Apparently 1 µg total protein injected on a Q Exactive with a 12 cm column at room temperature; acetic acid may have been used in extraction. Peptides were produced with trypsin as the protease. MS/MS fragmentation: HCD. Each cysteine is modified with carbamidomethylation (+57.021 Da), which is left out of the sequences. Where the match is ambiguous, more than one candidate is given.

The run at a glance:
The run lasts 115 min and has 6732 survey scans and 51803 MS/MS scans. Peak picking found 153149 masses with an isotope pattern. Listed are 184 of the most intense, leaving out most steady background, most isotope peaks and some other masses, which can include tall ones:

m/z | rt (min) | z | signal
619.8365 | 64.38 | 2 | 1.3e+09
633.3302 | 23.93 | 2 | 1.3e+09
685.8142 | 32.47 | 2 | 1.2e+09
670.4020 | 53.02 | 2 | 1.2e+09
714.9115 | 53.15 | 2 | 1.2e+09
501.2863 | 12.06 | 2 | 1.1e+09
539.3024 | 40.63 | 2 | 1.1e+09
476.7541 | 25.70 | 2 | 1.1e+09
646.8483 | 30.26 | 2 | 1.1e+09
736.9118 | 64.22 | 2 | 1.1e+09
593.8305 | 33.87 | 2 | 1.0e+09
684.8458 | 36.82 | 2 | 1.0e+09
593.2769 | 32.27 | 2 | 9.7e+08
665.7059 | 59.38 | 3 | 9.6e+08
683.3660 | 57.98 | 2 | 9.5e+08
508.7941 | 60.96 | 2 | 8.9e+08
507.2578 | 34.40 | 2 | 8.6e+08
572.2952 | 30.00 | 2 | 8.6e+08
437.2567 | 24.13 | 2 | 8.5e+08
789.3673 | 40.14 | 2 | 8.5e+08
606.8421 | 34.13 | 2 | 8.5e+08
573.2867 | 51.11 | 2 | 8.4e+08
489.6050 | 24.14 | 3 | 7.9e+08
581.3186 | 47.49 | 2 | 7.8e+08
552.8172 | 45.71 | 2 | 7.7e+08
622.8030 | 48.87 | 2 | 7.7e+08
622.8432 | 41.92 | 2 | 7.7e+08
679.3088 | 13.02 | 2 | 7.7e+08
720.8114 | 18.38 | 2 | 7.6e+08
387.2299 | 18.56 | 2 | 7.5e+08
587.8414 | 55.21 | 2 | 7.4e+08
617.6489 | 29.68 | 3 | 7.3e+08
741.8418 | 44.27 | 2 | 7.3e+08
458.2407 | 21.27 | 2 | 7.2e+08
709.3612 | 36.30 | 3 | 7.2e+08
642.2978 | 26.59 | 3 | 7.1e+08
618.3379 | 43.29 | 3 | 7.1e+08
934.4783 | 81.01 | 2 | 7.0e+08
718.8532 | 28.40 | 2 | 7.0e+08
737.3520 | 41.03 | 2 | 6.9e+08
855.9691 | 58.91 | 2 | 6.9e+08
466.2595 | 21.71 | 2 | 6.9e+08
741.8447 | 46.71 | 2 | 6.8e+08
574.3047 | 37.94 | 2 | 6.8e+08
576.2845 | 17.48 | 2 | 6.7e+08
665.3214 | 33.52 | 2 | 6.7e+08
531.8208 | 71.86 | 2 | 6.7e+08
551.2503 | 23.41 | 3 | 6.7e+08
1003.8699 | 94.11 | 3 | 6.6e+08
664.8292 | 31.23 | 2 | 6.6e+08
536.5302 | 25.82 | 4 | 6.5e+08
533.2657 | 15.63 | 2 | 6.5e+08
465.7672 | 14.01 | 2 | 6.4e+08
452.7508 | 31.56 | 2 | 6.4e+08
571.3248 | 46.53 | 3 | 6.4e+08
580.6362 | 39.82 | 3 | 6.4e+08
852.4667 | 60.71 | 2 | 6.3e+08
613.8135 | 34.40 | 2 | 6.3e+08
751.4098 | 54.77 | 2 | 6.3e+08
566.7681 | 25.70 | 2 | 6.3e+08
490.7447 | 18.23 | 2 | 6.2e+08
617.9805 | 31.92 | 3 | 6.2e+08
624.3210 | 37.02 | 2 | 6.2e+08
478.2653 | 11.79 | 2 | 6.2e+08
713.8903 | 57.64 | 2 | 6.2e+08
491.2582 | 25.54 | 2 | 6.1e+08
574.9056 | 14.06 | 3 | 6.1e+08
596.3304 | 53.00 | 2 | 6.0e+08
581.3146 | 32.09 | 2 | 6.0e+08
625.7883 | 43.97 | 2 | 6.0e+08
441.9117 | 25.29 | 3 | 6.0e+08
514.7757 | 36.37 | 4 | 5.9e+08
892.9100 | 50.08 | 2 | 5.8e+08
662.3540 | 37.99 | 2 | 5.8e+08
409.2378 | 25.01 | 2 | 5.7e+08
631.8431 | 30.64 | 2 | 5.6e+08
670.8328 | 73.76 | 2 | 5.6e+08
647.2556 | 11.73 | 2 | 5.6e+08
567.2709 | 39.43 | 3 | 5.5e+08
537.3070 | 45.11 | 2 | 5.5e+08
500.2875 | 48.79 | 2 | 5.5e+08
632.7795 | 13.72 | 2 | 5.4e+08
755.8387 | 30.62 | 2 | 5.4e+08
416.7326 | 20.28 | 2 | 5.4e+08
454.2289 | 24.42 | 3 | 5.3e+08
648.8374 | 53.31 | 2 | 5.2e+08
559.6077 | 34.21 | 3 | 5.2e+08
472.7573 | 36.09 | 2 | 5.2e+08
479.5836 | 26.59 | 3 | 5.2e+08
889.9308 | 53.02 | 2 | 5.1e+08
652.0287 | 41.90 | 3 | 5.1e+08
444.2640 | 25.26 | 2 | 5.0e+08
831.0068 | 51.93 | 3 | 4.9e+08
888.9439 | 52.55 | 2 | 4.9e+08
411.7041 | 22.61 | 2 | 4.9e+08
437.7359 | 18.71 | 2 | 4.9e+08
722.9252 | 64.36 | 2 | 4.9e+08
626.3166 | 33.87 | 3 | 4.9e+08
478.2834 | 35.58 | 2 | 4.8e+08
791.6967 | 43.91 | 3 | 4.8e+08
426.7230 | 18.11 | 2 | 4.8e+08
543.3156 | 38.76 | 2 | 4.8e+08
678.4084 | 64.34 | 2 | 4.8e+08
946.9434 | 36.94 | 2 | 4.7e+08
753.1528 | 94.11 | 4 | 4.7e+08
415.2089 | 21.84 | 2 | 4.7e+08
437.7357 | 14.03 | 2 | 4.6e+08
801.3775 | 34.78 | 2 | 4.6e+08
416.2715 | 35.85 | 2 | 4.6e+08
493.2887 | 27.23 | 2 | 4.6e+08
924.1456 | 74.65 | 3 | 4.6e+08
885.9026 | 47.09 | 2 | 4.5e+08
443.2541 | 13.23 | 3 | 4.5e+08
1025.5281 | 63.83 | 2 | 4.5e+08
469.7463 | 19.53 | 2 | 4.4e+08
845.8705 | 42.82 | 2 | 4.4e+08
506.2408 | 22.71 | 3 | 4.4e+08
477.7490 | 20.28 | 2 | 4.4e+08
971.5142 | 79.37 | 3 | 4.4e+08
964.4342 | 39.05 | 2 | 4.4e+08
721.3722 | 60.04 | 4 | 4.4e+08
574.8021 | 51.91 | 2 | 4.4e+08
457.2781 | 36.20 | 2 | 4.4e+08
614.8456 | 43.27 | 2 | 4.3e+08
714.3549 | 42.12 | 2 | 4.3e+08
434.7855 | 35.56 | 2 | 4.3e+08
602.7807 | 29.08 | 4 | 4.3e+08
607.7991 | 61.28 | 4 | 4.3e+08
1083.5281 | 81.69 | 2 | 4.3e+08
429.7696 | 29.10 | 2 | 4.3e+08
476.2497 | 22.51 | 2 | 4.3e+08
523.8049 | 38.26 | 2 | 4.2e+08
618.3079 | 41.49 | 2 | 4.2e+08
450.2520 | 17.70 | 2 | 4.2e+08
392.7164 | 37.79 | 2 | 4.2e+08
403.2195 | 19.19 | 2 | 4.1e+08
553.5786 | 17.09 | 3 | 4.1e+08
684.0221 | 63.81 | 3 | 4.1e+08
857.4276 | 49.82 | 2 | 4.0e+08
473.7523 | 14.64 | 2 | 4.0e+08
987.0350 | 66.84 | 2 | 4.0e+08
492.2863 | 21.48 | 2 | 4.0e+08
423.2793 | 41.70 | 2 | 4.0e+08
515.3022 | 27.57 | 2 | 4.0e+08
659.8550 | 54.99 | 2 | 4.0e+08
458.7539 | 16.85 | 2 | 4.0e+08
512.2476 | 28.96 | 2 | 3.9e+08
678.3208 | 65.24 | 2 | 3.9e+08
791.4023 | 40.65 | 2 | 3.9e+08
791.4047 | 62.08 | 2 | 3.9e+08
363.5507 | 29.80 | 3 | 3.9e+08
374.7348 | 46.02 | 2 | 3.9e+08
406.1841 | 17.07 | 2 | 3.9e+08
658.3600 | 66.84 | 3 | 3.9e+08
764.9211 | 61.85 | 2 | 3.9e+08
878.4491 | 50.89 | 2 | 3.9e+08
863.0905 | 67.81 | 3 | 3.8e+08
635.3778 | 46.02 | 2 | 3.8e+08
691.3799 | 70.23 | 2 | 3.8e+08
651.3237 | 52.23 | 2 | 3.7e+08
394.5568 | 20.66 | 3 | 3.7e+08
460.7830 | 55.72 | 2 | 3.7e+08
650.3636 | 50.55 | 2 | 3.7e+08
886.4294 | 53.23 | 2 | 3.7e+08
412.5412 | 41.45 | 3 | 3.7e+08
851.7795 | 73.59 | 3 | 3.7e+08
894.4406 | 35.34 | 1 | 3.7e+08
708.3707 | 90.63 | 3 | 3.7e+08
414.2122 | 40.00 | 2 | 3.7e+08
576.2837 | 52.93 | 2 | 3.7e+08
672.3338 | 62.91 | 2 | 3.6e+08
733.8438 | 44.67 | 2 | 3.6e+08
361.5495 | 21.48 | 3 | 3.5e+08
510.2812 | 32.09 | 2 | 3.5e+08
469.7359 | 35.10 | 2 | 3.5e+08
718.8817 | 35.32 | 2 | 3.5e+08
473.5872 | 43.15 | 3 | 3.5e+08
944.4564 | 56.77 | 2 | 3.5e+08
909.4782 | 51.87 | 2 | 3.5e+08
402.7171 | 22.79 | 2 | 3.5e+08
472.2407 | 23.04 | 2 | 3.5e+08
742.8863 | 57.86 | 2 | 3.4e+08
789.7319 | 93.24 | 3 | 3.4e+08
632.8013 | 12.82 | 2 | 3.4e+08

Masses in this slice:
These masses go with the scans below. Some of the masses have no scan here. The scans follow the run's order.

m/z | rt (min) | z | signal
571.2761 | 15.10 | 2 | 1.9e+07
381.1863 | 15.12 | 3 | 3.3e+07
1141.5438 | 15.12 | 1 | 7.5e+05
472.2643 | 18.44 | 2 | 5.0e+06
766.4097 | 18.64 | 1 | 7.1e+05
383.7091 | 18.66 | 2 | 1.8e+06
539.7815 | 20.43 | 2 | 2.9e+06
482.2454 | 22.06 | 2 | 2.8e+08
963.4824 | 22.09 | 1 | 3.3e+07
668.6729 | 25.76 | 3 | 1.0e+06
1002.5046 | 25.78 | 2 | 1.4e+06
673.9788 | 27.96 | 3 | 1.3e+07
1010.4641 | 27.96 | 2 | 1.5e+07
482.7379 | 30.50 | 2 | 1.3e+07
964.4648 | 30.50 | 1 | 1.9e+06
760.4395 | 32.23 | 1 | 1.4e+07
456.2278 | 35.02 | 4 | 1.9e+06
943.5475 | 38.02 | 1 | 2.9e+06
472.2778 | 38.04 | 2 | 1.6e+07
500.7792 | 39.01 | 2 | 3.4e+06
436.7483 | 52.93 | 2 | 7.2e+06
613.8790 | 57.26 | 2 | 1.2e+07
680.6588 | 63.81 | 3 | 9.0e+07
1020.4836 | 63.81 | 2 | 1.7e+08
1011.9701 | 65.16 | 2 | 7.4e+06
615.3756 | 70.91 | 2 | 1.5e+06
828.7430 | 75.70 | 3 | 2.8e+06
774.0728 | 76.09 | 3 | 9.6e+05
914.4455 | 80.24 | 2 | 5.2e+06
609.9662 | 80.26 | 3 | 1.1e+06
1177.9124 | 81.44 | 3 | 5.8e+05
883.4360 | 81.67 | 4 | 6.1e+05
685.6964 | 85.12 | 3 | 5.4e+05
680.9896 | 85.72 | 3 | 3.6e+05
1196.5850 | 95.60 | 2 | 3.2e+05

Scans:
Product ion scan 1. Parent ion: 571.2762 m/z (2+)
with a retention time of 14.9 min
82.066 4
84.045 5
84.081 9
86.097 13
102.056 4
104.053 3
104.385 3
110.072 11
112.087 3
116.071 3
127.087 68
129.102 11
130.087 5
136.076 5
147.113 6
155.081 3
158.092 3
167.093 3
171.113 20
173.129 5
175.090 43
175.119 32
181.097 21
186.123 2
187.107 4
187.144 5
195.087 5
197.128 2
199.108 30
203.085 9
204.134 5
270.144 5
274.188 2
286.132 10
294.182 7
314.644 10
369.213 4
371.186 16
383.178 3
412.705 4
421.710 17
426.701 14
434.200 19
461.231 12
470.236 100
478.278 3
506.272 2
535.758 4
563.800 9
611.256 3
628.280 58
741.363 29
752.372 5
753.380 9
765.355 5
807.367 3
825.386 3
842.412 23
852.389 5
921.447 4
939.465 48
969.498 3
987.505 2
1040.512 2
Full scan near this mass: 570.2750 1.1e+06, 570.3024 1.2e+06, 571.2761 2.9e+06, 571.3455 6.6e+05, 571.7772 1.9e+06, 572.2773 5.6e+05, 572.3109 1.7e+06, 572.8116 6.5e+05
Call: AMPTIGHGSDR [very strong, 99%]
Fragment assignments: 86.097 imm L/I, 104.053 imm M, 110.072 imm H, 112.087 imm R-NH3, 158.092 y1-NH3, 167.093 int. GH-CO, 171.113 int. IG, 175.090 a2, 175.119 y1, 181.097 int. PT-H2O, 195.087 int. GH, 199.108 int. PT, 203.085 b2, 286.132 y5 2+, 314.644 y6 2+, 369.213 int. PTIG, 371.186 y7 2+, 383.178 b4-H2O, 412.705 y8-H2O 2+, 421.710 y8 2+, 426.701 b9 2+, 434.200 y4, 461.231 y9-H2O 2+, 470.236 y9 2+, 506.272 int. PTIGH, 535.758 y10 2+, 611.256 y6-NH3, 628.280 y6, 741.363 y7, 825.386 y8-NH3, 842.412 y8, 921.447 y9-H2O, 939.465 y9

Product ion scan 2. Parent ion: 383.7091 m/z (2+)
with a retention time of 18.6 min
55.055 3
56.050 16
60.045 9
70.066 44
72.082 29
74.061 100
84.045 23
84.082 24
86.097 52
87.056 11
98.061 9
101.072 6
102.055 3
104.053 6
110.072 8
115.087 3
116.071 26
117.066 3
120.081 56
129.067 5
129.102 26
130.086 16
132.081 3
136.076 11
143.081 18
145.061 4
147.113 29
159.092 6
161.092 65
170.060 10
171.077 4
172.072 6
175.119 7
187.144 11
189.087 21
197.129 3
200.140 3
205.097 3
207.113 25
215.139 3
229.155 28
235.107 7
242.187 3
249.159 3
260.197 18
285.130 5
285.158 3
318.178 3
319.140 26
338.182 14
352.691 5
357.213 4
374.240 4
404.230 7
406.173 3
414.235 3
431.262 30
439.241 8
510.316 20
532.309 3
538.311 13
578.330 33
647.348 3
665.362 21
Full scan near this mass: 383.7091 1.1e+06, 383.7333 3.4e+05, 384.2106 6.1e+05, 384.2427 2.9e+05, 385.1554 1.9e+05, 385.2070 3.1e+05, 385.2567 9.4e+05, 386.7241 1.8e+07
Call: TSFGNLK [very strong, 99%]
Fragment assignments: 60.045 imm S, 74.061 a1, 84.082 imm K-NH3, 86.097 imm L/I, 87.056 imm N, 120.081 imm F, 129.102 y1-H2O, 130.086 y1-NH3, 147.113 y1, 161.092 a2, 171.077 b2-H2O, 172.072 int. GN, 189.087 b2, 205.097 int. FG, 207.113 int. SF-CO, 235.107 int. SF, 242.187 y2-H2O, 260.197 y2, 285.158 int. GNL, 319.140 int. FGN, 357.213 y3-NH3, 374.240 y3, 406.173 int. SFGN, 414.235 y4-NH3, 431.262 y4, 578.330 y5, 647.348 y6-H2O, 665.362 y6

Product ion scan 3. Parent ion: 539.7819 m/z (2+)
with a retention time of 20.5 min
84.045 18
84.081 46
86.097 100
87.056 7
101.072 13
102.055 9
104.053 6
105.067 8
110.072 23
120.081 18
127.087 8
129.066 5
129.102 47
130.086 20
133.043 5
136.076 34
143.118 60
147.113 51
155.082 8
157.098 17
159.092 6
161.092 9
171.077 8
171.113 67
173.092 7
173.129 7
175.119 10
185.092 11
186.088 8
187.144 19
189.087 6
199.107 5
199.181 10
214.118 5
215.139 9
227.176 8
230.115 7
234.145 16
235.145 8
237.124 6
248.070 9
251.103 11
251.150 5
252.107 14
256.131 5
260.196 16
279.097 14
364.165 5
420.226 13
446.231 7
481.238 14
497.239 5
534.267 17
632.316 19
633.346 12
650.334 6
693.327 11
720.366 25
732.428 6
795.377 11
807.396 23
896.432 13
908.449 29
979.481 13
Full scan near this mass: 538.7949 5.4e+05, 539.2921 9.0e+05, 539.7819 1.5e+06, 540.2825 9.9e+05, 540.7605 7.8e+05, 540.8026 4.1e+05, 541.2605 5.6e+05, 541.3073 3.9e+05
Call: VATSSVNWSK [very strong, 99%]
Fragment assignments: 84.081 imm K-NH3, 87.056 imm N, 129.102 y1-H2O, 130.086 y1-NH3, 143.118 a2, 147.113 y1, 159.092 imm W, 171.113 b2, 234.145 y2, 420.226 y3, 446.231 b5, 481.238 y9-H2O 2+, 534.267 y4, 633.346 y5, 720.366 y6, 807.396 y7, 908.449 y8, 979.481 y9

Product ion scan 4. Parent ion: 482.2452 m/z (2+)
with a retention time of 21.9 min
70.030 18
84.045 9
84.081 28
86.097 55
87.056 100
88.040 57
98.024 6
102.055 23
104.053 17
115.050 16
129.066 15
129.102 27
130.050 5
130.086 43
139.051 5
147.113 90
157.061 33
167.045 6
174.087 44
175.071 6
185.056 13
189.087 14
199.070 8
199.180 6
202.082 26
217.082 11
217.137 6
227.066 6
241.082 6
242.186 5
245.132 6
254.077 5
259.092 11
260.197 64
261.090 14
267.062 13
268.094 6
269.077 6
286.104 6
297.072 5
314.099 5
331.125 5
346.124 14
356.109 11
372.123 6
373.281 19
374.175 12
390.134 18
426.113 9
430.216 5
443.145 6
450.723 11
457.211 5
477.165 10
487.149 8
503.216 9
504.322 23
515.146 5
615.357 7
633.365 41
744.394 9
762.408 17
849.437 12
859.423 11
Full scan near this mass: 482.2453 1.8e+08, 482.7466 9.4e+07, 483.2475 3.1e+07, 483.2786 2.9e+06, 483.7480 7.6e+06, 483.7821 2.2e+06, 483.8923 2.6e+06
Call: NSEEMIIK [very strong, 99%]
Fragment assignments: 84.045 imm E-H2O, 84.081 imm K-NH3, 86.097 imm L/I, 87.056 a1, 102.055 imm E, 104.053 imm M, 129.102 y1-H2O, 130.086 y1-NH3, 147.113 y1, 174.087 a2, 185.056 b2-NH3, 189.087 int. SE-CO, 199.070 int. SE-H2O, 202.082 b2, 217.082 int. SE, 217.137 int. MI-CO, 241.082 int. EE-H2O, 242.186 y2-H2O, 245.132 int. MI, 259.092 int. EE, 260.197 y2, 261.090 int. EM, 314.099 b3-NH3, 331.125 b3, 346.124 int. SEE, 372.123 int. EEM-H2O, 373.281 y3, 374.175 int. EMI, 390.134 int. EEM, 443.145 b4-NH3, 477.165 int. SEEM, 503.216 int. EEMI, 504.322 y4, 615.357 y5-H2O, 633.365 y5, 744.394 y6-H2O, 762.408 y6, 849.437 y7

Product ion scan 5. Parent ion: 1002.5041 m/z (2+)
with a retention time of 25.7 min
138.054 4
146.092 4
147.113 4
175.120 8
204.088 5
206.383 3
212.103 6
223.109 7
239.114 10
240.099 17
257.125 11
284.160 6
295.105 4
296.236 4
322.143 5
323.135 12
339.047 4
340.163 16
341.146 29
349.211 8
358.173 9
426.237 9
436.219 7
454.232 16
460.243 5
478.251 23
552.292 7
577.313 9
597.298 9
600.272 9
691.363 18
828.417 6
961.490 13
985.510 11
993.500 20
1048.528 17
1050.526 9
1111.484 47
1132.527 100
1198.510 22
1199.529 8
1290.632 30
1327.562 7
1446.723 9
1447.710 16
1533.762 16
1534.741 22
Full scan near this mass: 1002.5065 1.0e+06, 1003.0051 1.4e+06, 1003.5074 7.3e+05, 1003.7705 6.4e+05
Call: QQTLSGVNQSGNVNVETTK [very strong, 99%]
Fragment assignments: 147.113 y1, 239.114 b2-H2O, 240.099 b2-NH3, 257.125 b2, 340.163 b3-H2O, 341.146 b3-NH3, 349.211 y3, 358.173 b3, 454.232 b4-NH3, 460.243 y4-H2O, 478.251 y4, 577.313 y5, 597.298 b6-H2O, 691.363 y6, 828.417 b8, 961.490 y9, 993.500 precursor-H2O 2+, 1048.528 y10, 1290.632 y12, 1446.723 y14, 1533.762 y15

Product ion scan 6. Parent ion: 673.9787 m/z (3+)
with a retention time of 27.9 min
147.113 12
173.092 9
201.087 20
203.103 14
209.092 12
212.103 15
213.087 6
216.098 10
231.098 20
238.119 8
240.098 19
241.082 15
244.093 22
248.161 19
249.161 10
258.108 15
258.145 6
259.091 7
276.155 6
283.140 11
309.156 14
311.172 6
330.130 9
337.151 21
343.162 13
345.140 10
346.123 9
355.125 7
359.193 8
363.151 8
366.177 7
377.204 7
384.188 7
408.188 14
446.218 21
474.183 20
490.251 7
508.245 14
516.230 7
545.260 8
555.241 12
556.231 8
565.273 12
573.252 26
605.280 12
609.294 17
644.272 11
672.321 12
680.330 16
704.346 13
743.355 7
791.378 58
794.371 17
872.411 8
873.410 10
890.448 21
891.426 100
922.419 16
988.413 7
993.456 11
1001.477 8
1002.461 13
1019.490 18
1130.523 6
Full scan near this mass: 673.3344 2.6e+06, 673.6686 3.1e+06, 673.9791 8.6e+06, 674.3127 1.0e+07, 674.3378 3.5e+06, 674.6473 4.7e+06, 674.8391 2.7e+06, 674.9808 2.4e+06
Call: TEDQVVAEEQPNATMETK [very strong, 99%]
Fragment assignments: 147.113 y1, 173.092 int. AT, 201.087 int. AE, 203.103 a2, 212.103 int. PN, 213.087 b2-H2O, 216.098 int. DQ-CO, 231.098 b2, 240.098 int. EQ-H2O, 241.082 int. EE-H2O, 244.093 int. DQ, 248.161 y2, 258.108 int. EQ, 259.091 int. EE, 283.140 int. PNA, 330.130 int. AEE, 343.162 int. DQV, 346.123 b3, 359.193 y3-H2O, 377.204 y3, 384.188 int. PNAT, 446.218 y8 2+, 474.183 b4, 508.245 y4, 545.260 a5, 555.241 b5-H2O, 556.231 b5-NH3, 573.252 b5, 609.294 y5, 644.272 int. PNATME, 672.321 b6, 680.330 y6, 743.355 b7, 794.371 y7, 873.410 y8-H2O, 891.426 y8, 1001.477 y9-H2O, 1002.461 y9-NH3, 1019.490 y9, 1130.523 y10-H2O

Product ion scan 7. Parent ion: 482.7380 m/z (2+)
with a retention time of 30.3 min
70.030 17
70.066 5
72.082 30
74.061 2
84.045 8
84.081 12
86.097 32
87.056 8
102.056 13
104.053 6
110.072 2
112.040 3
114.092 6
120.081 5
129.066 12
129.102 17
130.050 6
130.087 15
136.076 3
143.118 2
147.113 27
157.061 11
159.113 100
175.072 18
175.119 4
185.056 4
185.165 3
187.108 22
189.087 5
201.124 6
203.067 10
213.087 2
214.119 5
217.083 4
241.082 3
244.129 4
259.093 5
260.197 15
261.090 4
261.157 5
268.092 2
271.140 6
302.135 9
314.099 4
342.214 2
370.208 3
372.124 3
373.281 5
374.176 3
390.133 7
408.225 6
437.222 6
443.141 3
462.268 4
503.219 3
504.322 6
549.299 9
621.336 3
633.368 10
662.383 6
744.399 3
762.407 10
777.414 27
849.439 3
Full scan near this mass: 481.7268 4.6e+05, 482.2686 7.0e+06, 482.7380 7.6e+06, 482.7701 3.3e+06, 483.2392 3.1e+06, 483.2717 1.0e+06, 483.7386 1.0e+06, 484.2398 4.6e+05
Compared with scan 4, this peptide measures about 0.99 Da heavier. The peaks in common include that scan's y1, y2, y3, y4, y5, y6 and y7. Shifted by that mass: scan 4's b2 to 203.067.
Call: N[Deamidated]SEEMIIK [very strong, 99%]
Fragment assignments: 84.045 imm E-H2O, 84.081 imm K-NH3, 86.097 imm L/I, 102.056 imm E, 104.053 imm M, 129.102 y1-H2O, 130.087 y1-NH3, 147.113 y1, 175.072 a2, 185.056 b2-H2O, 203.067 b2, 260.197 y2, 314.099 b3-H2O, 372.124 int. EEM-H2O, 373.281 y3, 374.176 int. EMI, 390.133 int. EEM, 443.141 b4-H2O, 503.219 int. EEMI, 504.322 y4, 633.368 y5, 744.399 y6-H2O, 762.407 y6, 849.439 y7

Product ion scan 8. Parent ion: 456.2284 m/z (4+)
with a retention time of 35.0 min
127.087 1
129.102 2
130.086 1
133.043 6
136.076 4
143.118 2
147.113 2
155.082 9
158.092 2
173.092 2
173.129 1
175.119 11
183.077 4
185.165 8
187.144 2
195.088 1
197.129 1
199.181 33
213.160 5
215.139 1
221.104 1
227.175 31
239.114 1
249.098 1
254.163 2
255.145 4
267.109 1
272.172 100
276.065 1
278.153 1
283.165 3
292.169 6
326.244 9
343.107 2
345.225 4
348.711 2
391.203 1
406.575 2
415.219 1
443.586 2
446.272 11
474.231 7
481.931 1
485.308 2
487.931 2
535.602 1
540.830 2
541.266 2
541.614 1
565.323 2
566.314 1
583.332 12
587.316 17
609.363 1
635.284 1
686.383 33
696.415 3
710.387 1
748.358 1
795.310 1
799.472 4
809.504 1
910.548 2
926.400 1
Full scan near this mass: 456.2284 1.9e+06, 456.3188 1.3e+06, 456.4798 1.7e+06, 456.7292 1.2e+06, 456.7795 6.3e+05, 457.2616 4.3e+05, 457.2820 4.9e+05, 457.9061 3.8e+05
Call: EACDEHGITLIHTGLR [very strong, 99%]
Fragment assignments: 133.043 imm C(cam), 158.092 y1-NH3, 173.092 a2, 175.119 y1, 183.077 b2-H2O, 283.165 y5-H2O 2+, 292.169 y5 2+, 343.107 b3-H2O, 345.225 y3, 348.711 y6 2+, 406.575 y11 3+, 446.272 y4, 487.931 y13 3+, 540.830 y10 2+, 565.323 y5-H2O, 583.332 y5, 609.363 y11 2+, 696.415 y6, 809.504 y7, 910.548 y8

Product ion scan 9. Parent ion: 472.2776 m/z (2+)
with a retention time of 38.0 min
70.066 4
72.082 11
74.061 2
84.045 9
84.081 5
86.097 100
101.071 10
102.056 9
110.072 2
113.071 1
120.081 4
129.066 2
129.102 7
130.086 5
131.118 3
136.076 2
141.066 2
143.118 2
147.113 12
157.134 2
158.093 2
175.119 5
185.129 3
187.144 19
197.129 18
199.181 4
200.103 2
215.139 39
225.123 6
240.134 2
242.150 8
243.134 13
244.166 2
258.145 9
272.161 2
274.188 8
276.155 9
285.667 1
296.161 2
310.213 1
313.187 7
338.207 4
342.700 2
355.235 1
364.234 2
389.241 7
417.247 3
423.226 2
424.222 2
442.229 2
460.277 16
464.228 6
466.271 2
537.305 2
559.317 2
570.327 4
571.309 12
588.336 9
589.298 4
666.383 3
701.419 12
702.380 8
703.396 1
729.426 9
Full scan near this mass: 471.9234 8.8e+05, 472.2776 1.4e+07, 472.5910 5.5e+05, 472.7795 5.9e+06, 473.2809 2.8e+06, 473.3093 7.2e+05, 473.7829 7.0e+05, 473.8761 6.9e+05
Call: ELLQALEK [very strong, 99%]
Fragment assignments: 84.045 imm E-H2O, 84.081 imm K-NH3, 86.097 imm L/I, 101.071 imm Q, 102.056 a1, 129.102 y1-H2O, 130.086 y1-NH3, 147.113 y1, 157.134 int. AL-CO, 185.129 int. AL, 200.103 int. QA, 215.139 a2, 225.123 b2-H2O, 242.150 int. LQ, 243.134 b2, 258.145 y2-H2O, 276.155 y2, 285.667 y5-H2O 2+, 313.187 int. LQA, 338.207 b3-H2O, 342.700 y6-NH3 2+, 355.235 int. LLQ, 389.241 y3, 442.229 int. QALE, 460.277 y4, 466.271 b4-H2O, 537.305 b5-H2O, 570.327 y5-H2O, 571.309 y5-NH3, 588.336 y5, 701.419 y6

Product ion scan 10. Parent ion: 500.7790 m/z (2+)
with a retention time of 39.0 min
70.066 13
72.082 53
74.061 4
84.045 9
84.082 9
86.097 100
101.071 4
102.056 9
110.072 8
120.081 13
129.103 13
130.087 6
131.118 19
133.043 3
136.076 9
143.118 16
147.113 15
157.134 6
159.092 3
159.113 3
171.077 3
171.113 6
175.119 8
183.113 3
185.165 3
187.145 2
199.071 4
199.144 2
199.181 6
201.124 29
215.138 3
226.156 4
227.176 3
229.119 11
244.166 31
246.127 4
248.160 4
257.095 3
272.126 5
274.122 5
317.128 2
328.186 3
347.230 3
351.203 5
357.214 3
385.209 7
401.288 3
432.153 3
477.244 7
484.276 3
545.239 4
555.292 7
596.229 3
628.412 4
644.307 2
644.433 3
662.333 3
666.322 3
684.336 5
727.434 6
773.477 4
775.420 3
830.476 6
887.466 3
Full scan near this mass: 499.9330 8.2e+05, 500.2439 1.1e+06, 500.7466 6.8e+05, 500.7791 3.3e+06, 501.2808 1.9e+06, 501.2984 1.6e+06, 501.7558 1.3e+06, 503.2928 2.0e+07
Call: LCGVDLVPK [very strong, 99%]
Fragment assignments: 70.066 imm P, 72.082 imm V, 84.082 imm K-NH3, 86.097 imm L/I, 129.103 y1-H2O, 130.087 y1-NH3, 133.043 imm C(cam), 147.113 y1, 201.124 int. DL-CO, 226.156 y2-H2O, 229.119 int. DL, 244.166 y2, 246.127 a2, 272.126 int. GVD, 274.122 b2, 317.128 int. CGV, 328.186 int. VDL, 385.209 int. GVDL, 432.153 int. CGVD, 545.239 b5, 727.434 y7, 887.466 y8

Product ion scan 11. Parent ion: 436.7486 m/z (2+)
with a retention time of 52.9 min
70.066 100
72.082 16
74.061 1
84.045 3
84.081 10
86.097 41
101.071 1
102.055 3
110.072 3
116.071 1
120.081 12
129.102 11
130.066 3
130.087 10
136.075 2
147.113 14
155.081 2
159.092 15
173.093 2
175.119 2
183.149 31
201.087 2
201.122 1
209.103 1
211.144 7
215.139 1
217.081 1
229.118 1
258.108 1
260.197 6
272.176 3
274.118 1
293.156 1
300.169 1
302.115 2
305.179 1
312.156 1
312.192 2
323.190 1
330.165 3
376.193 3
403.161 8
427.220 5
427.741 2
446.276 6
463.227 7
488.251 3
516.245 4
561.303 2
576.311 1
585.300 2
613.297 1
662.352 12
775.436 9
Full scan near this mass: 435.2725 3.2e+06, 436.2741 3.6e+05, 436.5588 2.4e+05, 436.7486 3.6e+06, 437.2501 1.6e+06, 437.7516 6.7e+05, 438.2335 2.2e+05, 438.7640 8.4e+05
Call: PLTDWLK [very strong, 99%]
Fragment assignments: 70.066 imm P, 74.061 imm T, 84.081 imm K-NH3, 86.097 imm L/I, 129.102 y1-H2O, 130.087 y1-NH3, 147.113 y1, 159.092 imm W, 183.149 a2, 211.144 b2, 215.139 int. LT, 217.081 int. TD, 260.197 y2, 272.176 int. WL-CO, 274.118 int. DW-CO, 300.169 int. WL, 302.115 int. DW, 312.156 int. LTD-H2O, 312.192 b3, 330.165 int. LTD, 403.161 int. TDW, 427.220 b4, 427.741 precursor-H2O 2+, 446.276 y3, 516.245 int. LTDW, 561.303 y4, 585.300 a5, 613.297 b5, 662.352 y5, 775.436 y6

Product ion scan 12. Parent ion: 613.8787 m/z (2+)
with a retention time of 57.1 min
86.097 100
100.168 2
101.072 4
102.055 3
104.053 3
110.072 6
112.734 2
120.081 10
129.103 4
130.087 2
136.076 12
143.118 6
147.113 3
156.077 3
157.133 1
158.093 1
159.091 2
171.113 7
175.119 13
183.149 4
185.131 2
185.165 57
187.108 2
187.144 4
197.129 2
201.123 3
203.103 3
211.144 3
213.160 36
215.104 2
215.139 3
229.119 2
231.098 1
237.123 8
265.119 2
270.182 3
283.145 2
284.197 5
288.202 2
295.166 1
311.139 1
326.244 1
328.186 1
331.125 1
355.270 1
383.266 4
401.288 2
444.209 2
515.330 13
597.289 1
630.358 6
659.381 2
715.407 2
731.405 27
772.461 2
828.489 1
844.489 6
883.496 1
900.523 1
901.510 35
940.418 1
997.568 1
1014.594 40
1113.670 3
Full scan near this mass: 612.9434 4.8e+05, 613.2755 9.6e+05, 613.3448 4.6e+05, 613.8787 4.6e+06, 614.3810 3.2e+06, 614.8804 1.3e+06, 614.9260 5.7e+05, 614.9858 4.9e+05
Call: IVLGITDNLIR [very strong, 99%]
Fragment assignments: 86.097 imm L/I, 143.118 int. LG-CO, 158.093 y1-NH3, 171.113 int. LG, 175.119 y1, 185.165 a2, 187.144 int. IT-CO, 197.129 int. IT-H2O, 213.160 b2, 215.139 int. IT, 270.182 int. VLG, 284.197 int. LGI, 288.202 y2, 326.244 b3, 331.125 int. TDN, 355.270 a4, 383.266 b4, 401.288 y3, 444.209 int. ITDN, 515.330 y4, 630.358 y5, 731.405 y6, 844.489 y7, 883.496 y8-H2O, 901.510 y8, 997.568 y9-NH3, 1014.594 y9, 1113.670 y10

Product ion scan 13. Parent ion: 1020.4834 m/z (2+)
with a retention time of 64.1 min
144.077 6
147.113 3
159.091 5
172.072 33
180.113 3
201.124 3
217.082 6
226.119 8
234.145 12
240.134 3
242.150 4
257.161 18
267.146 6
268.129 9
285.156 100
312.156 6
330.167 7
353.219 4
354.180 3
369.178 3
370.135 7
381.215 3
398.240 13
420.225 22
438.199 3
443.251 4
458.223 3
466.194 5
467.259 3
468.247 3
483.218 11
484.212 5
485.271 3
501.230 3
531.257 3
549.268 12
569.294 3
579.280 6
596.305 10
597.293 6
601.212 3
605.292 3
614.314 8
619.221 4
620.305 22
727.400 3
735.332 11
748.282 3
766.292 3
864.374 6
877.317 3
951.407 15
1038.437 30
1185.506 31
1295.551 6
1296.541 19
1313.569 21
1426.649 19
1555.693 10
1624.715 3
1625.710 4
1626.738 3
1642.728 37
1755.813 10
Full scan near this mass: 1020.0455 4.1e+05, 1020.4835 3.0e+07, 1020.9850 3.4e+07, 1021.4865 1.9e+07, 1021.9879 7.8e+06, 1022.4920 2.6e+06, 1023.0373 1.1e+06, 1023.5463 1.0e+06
Call: NGLISEIQFSSEDAEWSK [very strong, 99%]
Fragment assignments: 144.077 a2, 147.113 y1, 159.091 imm W, 172.072 b2, 201.124 int. IS, 217.082 int. SE, 234.145 y2, 242.150 int. IQ, 257.161 a3, 267.146 b3-H2O, 268.129 b3-NH3, 285.156 b3, 312.156 int. ISE-H2O, 330.167 int. ISE, 381.215 b4-NH3, 398.240 b4, 420.225 y3, 443.251 int. LISE, 458.223 int. SEIQ, 467.259 b5-H2O, 468.247 b5-NH3, 485.271 b5, 531.257 y4-H2O, 549.268 y4, 596.305 b6-H2O, 597.293 b6-NH3, 614.314 b6, 620.305 y5, 727.400 b7, 735.332 y6, 864.374 y7, 951.407 y8, 1038.437 y9, 1185.506 y10, 1295.551 y11-H2O, 1296.541 y11-NH3, 1313.569 y11, 1426.649 y12, 1555.693 y13, 1624.715 y14-H2O, 1625.710 y14-NH3, 1642.728 y14, 1755.813 y15

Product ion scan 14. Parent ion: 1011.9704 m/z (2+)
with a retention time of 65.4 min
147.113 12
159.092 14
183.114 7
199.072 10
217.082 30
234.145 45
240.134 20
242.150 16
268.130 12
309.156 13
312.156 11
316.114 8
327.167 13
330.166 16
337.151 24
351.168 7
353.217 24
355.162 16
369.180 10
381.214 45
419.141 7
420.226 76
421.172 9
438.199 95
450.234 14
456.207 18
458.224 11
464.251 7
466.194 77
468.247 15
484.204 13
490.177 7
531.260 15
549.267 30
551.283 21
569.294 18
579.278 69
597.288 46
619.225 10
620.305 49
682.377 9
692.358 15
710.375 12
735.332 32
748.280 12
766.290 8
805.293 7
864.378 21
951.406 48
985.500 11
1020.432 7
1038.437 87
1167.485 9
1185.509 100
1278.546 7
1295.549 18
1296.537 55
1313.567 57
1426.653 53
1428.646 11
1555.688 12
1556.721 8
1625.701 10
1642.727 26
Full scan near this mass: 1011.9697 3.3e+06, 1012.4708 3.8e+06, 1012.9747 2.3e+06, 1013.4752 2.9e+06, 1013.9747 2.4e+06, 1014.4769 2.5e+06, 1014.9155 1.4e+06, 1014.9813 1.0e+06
Relative to scan 13, this peptide measures about 17.03 Da lighter. The peaks in common include that scan's y7, y8, y9, y10, y11, y12, y13 and y14. Shifted by that mass: that scan's b3 to 268.130, b4 to 381.214, b5 to 468.247, b6 to 597.288, b7 to 710.375.
Call: N[Ammonia-loss]GLISEIQFSSEDAEWSK [moderate, 70%]
Fragment assignments: 147.113 y1, 159.092 imm W, 199.072 int. SE-H2O, 217.082 int. SE, 234.145 y2, 240.134 a3, 242.150 int. IQ, 268.130 b3, 312.156 int. ISE-H2O, 316.114 int. EDA, 330.166 int. ISE, 353.217 a4, 381.214 b4, 419.141 int. SSED, 420.226 y3, 450.234 b5-H2O, 458.224 int. SEIQ, 468.247 b5, 531.260 y4-H2O, 549.267 y4, 569.294 a6, 579.278 b6-H2O, 597.288 b6, 620.305 y5, 682.377 a7, 692.358 b7-H2O, 710.375 b7, 735.332 y6, 864.378 y7, 951.406 y8, 985.500 b9, 1020.432 y9-H2O, 1038.437 y9, 1185.509 y10, 1295.549 y11-H2O, 1296.537 y11-NH3, 1313.567 y11, 1426.653 y12, 1555.688 y13, 1625.701 y14-NH3, 1642.727 y14

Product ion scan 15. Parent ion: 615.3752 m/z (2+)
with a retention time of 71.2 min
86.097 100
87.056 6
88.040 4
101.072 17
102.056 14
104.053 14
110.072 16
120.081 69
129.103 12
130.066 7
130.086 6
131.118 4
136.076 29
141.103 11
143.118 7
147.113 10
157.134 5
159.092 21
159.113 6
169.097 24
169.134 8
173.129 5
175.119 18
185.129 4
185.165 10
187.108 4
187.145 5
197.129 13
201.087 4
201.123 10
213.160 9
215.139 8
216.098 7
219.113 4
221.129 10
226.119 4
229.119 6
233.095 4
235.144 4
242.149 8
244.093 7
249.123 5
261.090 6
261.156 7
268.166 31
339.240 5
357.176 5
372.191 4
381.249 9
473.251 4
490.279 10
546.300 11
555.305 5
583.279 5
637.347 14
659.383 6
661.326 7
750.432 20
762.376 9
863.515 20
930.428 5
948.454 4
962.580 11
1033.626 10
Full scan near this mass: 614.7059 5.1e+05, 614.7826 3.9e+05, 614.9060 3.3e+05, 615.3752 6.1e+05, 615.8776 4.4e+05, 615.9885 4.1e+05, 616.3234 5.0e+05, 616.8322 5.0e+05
Call: VPAVLIFPAFR [very strong, 99%]
Fragment assignments: 86.097 imm L/I, 120.081 imm F, 141.103 int. PA-CO, 169.097 int. PA, 169.134 a2, 175.119 y1, 185.165 int. VL-CO, 197.129 b2, 213.160 int. VL, 219.113 int. AF, 268.166 b3, 381.249 int. PAVL, 473.251 y4-NH3, 490.279 y4, 637.347 y5, 750.432 y6, 863.515 y7, 962.580 y8, 1033.626 y9

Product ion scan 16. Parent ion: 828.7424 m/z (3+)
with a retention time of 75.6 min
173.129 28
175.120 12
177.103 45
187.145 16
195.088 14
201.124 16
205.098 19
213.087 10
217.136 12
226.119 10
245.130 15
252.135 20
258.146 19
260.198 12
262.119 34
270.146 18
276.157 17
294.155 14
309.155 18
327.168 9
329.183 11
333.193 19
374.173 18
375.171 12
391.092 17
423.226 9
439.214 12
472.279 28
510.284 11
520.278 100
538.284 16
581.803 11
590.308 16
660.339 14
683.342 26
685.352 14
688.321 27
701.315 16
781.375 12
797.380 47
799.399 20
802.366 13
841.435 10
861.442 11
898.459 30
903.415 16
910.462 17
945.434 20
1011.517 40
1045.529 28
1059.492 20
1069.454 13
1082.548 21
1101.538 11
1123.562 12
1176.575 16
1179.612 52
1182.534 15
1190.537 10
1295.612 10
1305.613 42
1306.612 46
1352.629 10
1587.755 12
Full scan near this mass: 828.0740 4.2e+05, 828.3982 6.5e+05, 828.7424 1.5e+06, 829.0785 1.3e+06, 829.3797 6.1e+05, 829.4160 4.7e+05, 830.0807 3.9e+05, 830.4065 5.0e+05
Call: GFGVMLGHVFMEPATINYPFEK [very strong, 99%]
Fragment assignments: 177.103 a2, 195.088 int. GH, 205.098 b2, 217.136 int. PF-CO, 245.130 int. PF, 252.135 int. PAT-H2O, 258.146 y2-H2O, 262.119 b3, 270.146 int. PAT, 276.157 y2, 294.155 int. GHV, 329.183 int. TIN, 374.173 int. PFE, 423.226 y3, 439.214 int. MLGH, 520.278 y4, 581.803 y10-NH3 2+, 590.308 y10 2+, 660.339 int. PATINY, 683.342 y5, 781.375 b8-H2O, 797.380 y6, 799.399 b8, 898.459 b9, 910.462 y7, 1011.517 y8, 1045.529 b10, 1082.548 y9, 1176.575 b11, 1179.612 y10, 1305.613 b12, 1306.612 b12 isotope

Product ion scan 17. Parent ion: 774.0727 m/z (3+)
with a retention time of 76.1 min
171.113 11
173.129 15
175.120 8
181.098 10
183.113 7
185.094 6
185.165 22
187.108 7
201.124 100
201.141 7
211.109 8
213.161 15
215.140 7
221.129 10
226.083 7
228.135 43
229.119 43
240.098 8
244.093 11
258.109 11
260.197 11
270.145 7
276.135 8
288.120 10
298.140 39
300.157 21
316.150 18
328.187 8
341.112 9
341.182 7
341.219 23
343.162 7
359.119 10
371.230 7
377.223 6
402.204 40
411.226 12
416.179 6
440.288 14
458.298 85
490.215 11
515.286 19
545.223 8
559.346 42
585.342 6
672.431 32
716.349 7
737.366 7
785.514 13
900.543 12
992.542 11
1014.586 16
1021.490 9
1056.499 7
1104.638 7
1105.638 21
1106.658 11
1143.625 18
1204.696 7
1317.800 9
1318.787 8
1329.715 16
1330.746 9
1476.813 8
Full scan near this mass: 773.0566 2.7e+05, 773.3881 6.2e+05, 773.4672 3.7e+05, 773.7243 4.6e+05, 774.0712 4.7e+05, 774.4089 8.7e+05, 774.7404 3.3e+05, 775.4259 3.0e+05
Call: DISLSAEQFSVENDLLTPTLK [very strong, 99%]
Fragment assignments: 187.108 int. SV, 201.124 a2, 211.109 b2-H2O, 215.140 int. LT, 226.083 int. EN-H2O, 229.119 b2, 240.098 int. EQ-H2O, 244.093 int. EN, 258.109 int. EQ, 260.197 y2, 276.135 int. QF, 288.120 int. SAE, 298.140 b3-H2O, 300.157 int. TPT, 316.150 b3, 341.112 int. END-H2O, 343.162 int. VEN, 359.119 int. END, 411.226 b4-H2O, 416.179 int. SAEQ, 440.288 y4-H2O, 458.298 y4, 559.346 y5, 672.431 y6, 716.349 b7, 785.514 y7, 900.543 y8, 1014.586 y9, 1143.625 y10

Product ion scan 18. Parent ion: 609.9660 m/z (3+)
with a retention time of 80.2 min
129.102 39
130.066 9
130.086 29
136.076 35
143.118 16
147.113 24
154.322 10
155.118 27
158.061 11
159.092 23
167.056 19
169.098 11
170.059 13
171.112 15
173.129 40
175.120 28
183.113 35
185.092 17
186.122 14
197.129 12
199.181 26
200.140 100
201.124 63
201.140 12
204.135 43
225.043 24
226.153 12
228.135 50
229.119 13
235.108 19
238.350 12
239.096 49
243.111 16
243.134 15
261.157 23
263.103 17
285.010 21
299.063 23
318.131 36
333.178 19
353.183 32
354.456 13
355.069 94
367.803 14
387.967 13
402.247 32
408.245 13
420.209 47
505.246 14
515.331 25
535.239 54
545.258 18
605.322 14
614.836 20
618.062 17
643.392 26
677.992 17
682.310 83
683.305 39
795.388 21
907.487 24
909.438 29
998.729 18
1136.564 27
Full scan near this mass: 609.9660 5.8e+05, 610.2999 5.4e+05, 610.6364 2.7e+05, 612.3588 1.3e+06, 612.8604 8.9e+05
Call: NLTTDFVQNLFDSEGK [very strong, 99%]
Fragment assignments: 129.102 y1-H2O, 130.086 y1-NH3, 147.113 y1, 186.122 y2-H2O, 200.140 a2, 204.135 y2, 228.135 b2, 318.131 int. TTD, 333.178 y3, 420.209 y4, 535.239 y5, 545.258 b5, 682.310 y6, 795.388 y7, 909.438 y8, 1136.564 y10

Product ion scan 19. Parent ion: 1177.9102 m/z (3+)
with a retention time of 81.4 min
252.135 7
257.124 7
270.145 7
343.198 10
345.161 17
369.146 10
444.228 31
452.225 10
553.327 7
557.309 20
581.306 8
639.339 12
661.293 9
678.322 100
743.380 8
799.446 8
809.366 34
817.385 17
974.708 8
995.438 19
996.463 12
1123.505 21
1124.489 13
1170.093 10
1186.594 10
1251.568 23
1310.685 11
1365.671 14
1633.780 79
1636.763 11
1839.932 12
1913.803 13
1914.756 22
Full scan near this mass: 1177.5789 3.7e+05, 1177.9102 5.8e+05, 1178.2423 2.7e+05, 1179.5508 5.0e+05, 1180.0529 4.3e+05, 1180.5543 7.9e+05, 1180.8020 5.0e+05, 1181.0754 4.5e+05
Call: VICAILENNQTEEGINVPTAIQQWMPENYR with an M+1 precursor [moderate, 80%]
Fragment assignments: 252.135 int. PTA-H2O, 257.124 int. QQ, 270.145 int. PTA, 345.161 int. ICA, 444.228 b4, 452.225 y3, 557.309 b5, 661.293 y5-NH3, 678.322 y5, 799.446 b7, 809.366 y6, 817.385 y13 2+, 995.438 y7, 1123.505 y8, 1251.568 y9, 1633.780 y13

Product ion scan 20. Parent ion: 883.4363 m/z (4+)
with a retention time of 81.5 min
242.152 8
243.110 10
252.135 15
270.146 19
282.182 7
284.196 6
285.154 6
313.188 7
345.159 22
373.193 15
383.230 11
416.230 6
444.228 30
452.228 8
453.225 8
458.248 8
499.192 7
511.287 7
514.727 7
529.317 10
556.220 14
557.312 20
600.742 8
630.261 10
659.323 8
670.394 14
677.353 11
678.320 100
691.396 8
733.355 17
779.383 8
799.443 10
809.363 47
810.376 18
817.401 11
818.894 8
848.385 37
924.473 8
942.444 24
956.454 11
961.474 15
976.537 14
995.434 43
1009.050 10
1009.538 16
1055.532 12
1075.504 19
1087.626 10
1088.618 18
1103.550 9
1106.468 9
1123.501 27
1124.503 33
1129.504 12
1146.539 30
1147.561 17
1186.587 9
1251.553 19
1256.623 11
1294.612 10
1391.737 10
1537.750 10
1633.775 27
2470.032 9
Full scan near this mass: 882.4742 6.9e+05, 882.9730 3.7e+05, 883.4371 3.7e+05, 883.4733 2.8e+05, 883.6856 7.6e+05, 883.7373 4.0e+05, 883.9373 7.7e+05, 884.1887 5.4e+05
Call: VICAILENNQTEEGINVPTAIQQWMPENYR [strong, 90%]
Fragment assignments: 252.135 int. PTA-H2O, 270.146 int. PTA, 285.154 int. GIN, 313.188 int. AIQ, 345.159 int. ICA, 373.193 b3, 383.230 int. PTAI, 416.230 a4, 444.228 b4, 452.228 y3, 511.287 int. PTAIQ, 529.317 a5, 557.312 b5, 670.394 b6, 678.320 y5, 799.443 b7, 809.363 y6, 817.401 y13 2+, 995.434 y7, 1106.468 y8-NH3, 1123.501 y8, 1124.503 y8 isotope, 1251.553 y9, 1256.623 b11, 1633.775 y13

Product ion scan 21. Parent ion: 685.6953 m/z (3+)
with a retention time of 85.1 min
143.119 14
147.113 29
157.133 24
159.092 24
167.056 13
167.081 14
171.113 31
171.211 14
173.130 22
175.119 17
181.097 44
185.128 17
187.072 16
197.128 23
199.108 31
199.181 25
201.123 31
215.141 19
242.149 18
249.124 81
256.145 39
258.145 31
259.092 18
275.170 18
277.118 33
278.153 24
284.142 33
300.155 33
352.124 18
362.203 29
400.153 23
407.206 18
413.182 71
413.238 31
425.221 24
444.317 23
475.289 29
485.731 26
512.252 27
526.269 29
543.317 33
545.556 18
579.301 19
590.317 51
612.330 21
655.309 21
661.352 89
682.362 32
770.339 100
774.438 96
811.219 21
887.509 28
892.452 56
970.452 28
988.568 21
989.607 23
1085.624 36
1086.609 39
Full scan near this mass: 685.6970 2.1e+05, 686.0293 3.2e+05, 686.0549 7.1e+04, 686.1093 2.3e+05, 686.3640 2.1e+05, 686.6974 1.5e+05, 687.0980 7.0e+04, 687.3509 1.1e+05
Call: PWELEDVTPTILADLSQK [very strong, 99%]
Fragment assignments: 147.113 y1, 157.133 int. LA-CO, 159.092 imm W, 171.113 int. TP-CO, 173.130 int. VT-CO, 181.097 int. TP-H2O, 185.128 int. LA, 187.072 int. AD, 197.128 int. TI-H2O, 199.108 int. TP, 201.123 int. VT, 215.141 int. TI, 256.145 a2, 258.145 y2-NH3, 275.170 y2, 284.142 b2, 300.155 int. TPT, 362.203 y3, 413.182 b3, 413.238 int. TPTI, 475.289 y4, 526.269 b4, 543.317 y10 2+, 590.317 y5, 655.309 b5, 661.352 y6, 770.339 b6, 774.438 y7, 970.452 b8, 988.568 y9, 1085.624 y10

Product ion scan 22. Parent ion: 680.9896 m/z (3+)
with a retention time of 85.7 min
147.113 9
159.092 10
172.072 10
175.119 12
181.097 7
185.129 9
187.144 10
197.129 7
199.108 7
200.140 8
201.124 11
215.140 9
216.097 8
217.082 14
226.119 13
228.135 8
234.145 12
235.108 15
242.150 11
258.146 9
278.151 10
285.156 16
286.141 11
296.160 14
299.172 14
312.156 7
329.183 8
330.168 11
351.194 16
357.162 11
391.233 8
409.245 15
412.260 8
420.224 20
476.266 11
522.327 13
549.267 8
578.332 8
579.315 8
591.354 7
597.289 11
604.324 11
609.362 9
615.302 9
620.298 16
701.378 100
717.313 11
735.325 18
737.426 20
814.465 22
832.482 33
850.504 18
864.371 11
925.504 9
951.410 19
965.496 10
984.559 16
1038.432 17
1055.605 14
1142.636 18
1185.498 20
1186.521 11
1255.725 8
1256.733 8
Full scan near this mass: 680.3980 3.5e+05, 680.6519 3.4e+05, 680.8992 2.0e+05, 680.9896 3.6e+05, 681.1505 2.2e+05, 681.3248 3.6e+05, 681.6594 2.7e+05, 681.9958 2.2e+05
Call: N[Deamidated]GLISEIQFSSEDAEWSK [weak, 40%]; alternatively NGLISEIQFSSEDAEWSK with an M+1 precursor [very weak, 20%]
Deamidation and a 13C precursor both add about 1 Da.
Fragment assignments under the best match: 147.113 y1, 159.092 imm W, 234.145 y2, 258.146 a3, 286.141 b3, 312.156 int. ISE-H2O, 330.168 int. ISE, 420.224 y3, 549.267 y4, 597.289 b6-H2O, 615.302 b6, 620.298 y5, 717.313 y6-H2O, 735.325 y6, 864.371 y7, 951.410 y8, 1038.432 y9, 1185.498 y10

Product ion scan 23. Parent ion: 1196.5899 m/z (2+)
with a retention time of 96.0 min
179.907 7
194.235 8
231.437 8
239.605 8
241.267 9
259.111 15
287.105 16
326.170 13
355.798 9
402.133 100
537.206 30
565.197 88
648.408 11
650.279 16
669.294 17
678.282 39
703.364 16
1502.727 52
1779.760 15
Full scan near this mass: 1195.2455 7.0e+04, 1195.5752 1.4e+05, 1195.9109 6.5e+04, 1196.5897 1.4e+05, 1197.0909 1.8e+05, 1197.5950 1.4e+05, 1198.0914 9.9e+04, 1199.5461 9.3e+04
Call: none found

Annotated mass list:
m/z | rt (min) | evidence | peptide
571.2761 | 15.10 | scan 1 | AMPTIGHGSDR
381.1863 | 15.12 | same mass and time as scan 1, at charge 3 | AMPTIGHGSDR
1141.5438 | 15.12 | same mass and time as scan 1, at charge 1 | AMPTIGHGSDR
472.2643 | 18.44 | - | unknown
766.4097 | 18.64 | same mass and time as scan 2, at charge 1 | TSFGNLK
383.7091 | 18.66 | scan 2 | TSFGNLK
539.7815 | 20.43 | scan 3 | VATSSVNWSK
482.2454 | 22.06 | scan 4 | NSEEMIIK
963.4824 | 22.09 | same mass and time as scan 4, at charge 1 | NSEEMIIK
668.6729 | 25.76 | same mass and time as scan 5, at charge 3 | QQTLSGVNQSGNVNVETTK
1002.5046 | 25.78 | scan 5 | QQTLSGVNQSGNVNVETTK
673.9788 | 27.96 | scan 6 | TEDQVVAEEQPNATMETK
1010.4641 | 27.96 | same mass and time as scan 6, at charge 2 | TEDQVVAEEQPNATMETK
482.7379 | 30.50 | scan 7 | N[Deamidated]SEEMIIK
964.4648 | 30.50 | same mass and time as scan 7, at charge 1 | N[Deamidated]SEEMIIK
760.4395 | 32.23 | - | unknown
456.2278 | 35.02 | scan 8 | EACDEHGITLIHTGLR
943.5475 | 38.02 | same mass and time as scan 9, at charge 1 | ELLQALEK
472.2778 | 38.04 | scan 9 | ELLQALEK
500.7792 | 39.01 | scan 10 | LCGVDLVPK
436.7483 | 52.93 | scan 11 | PLTDWLK
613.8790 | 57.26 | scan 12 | IVLGITDNLIR
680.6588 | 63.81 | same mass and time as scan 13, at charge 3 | NGLISEIQFSSEDAEWSK
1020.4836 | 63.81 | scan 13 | NGLISEIQFSSEDAEWSK
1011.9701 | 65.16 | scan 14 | N[Ammonia-loss]GLISEIQFSSEDAEWSK (uncertain)
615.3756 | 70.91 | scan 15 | VPAVLIFPAFR
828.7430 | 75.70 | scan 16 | GFGVMLGHVFMEPATINYPFEK
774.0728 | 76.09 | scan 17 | DISLSAEQFSVENDLLTPTLK
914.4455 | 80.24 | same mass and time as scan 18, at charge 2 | NLTTDFVQNLFDSEGK
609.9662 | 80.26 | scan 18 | NLTTDFVQNLFDSEGK
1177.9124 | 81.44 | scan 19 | VICAILENNQTEEGINVPTAIQQWMPENYR with an M+1 precursor (uncertain)
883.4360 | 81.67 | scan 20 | VICAILENNQTEEGINVPTAIQQWMPENYR
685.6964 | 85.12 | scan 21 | PWELEDVTPTILADLSQK
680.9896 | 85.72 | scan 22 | N[Deamidated]GLISEIQFSSEDAEWSK (only a guess)
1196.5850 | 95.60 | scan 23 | unknown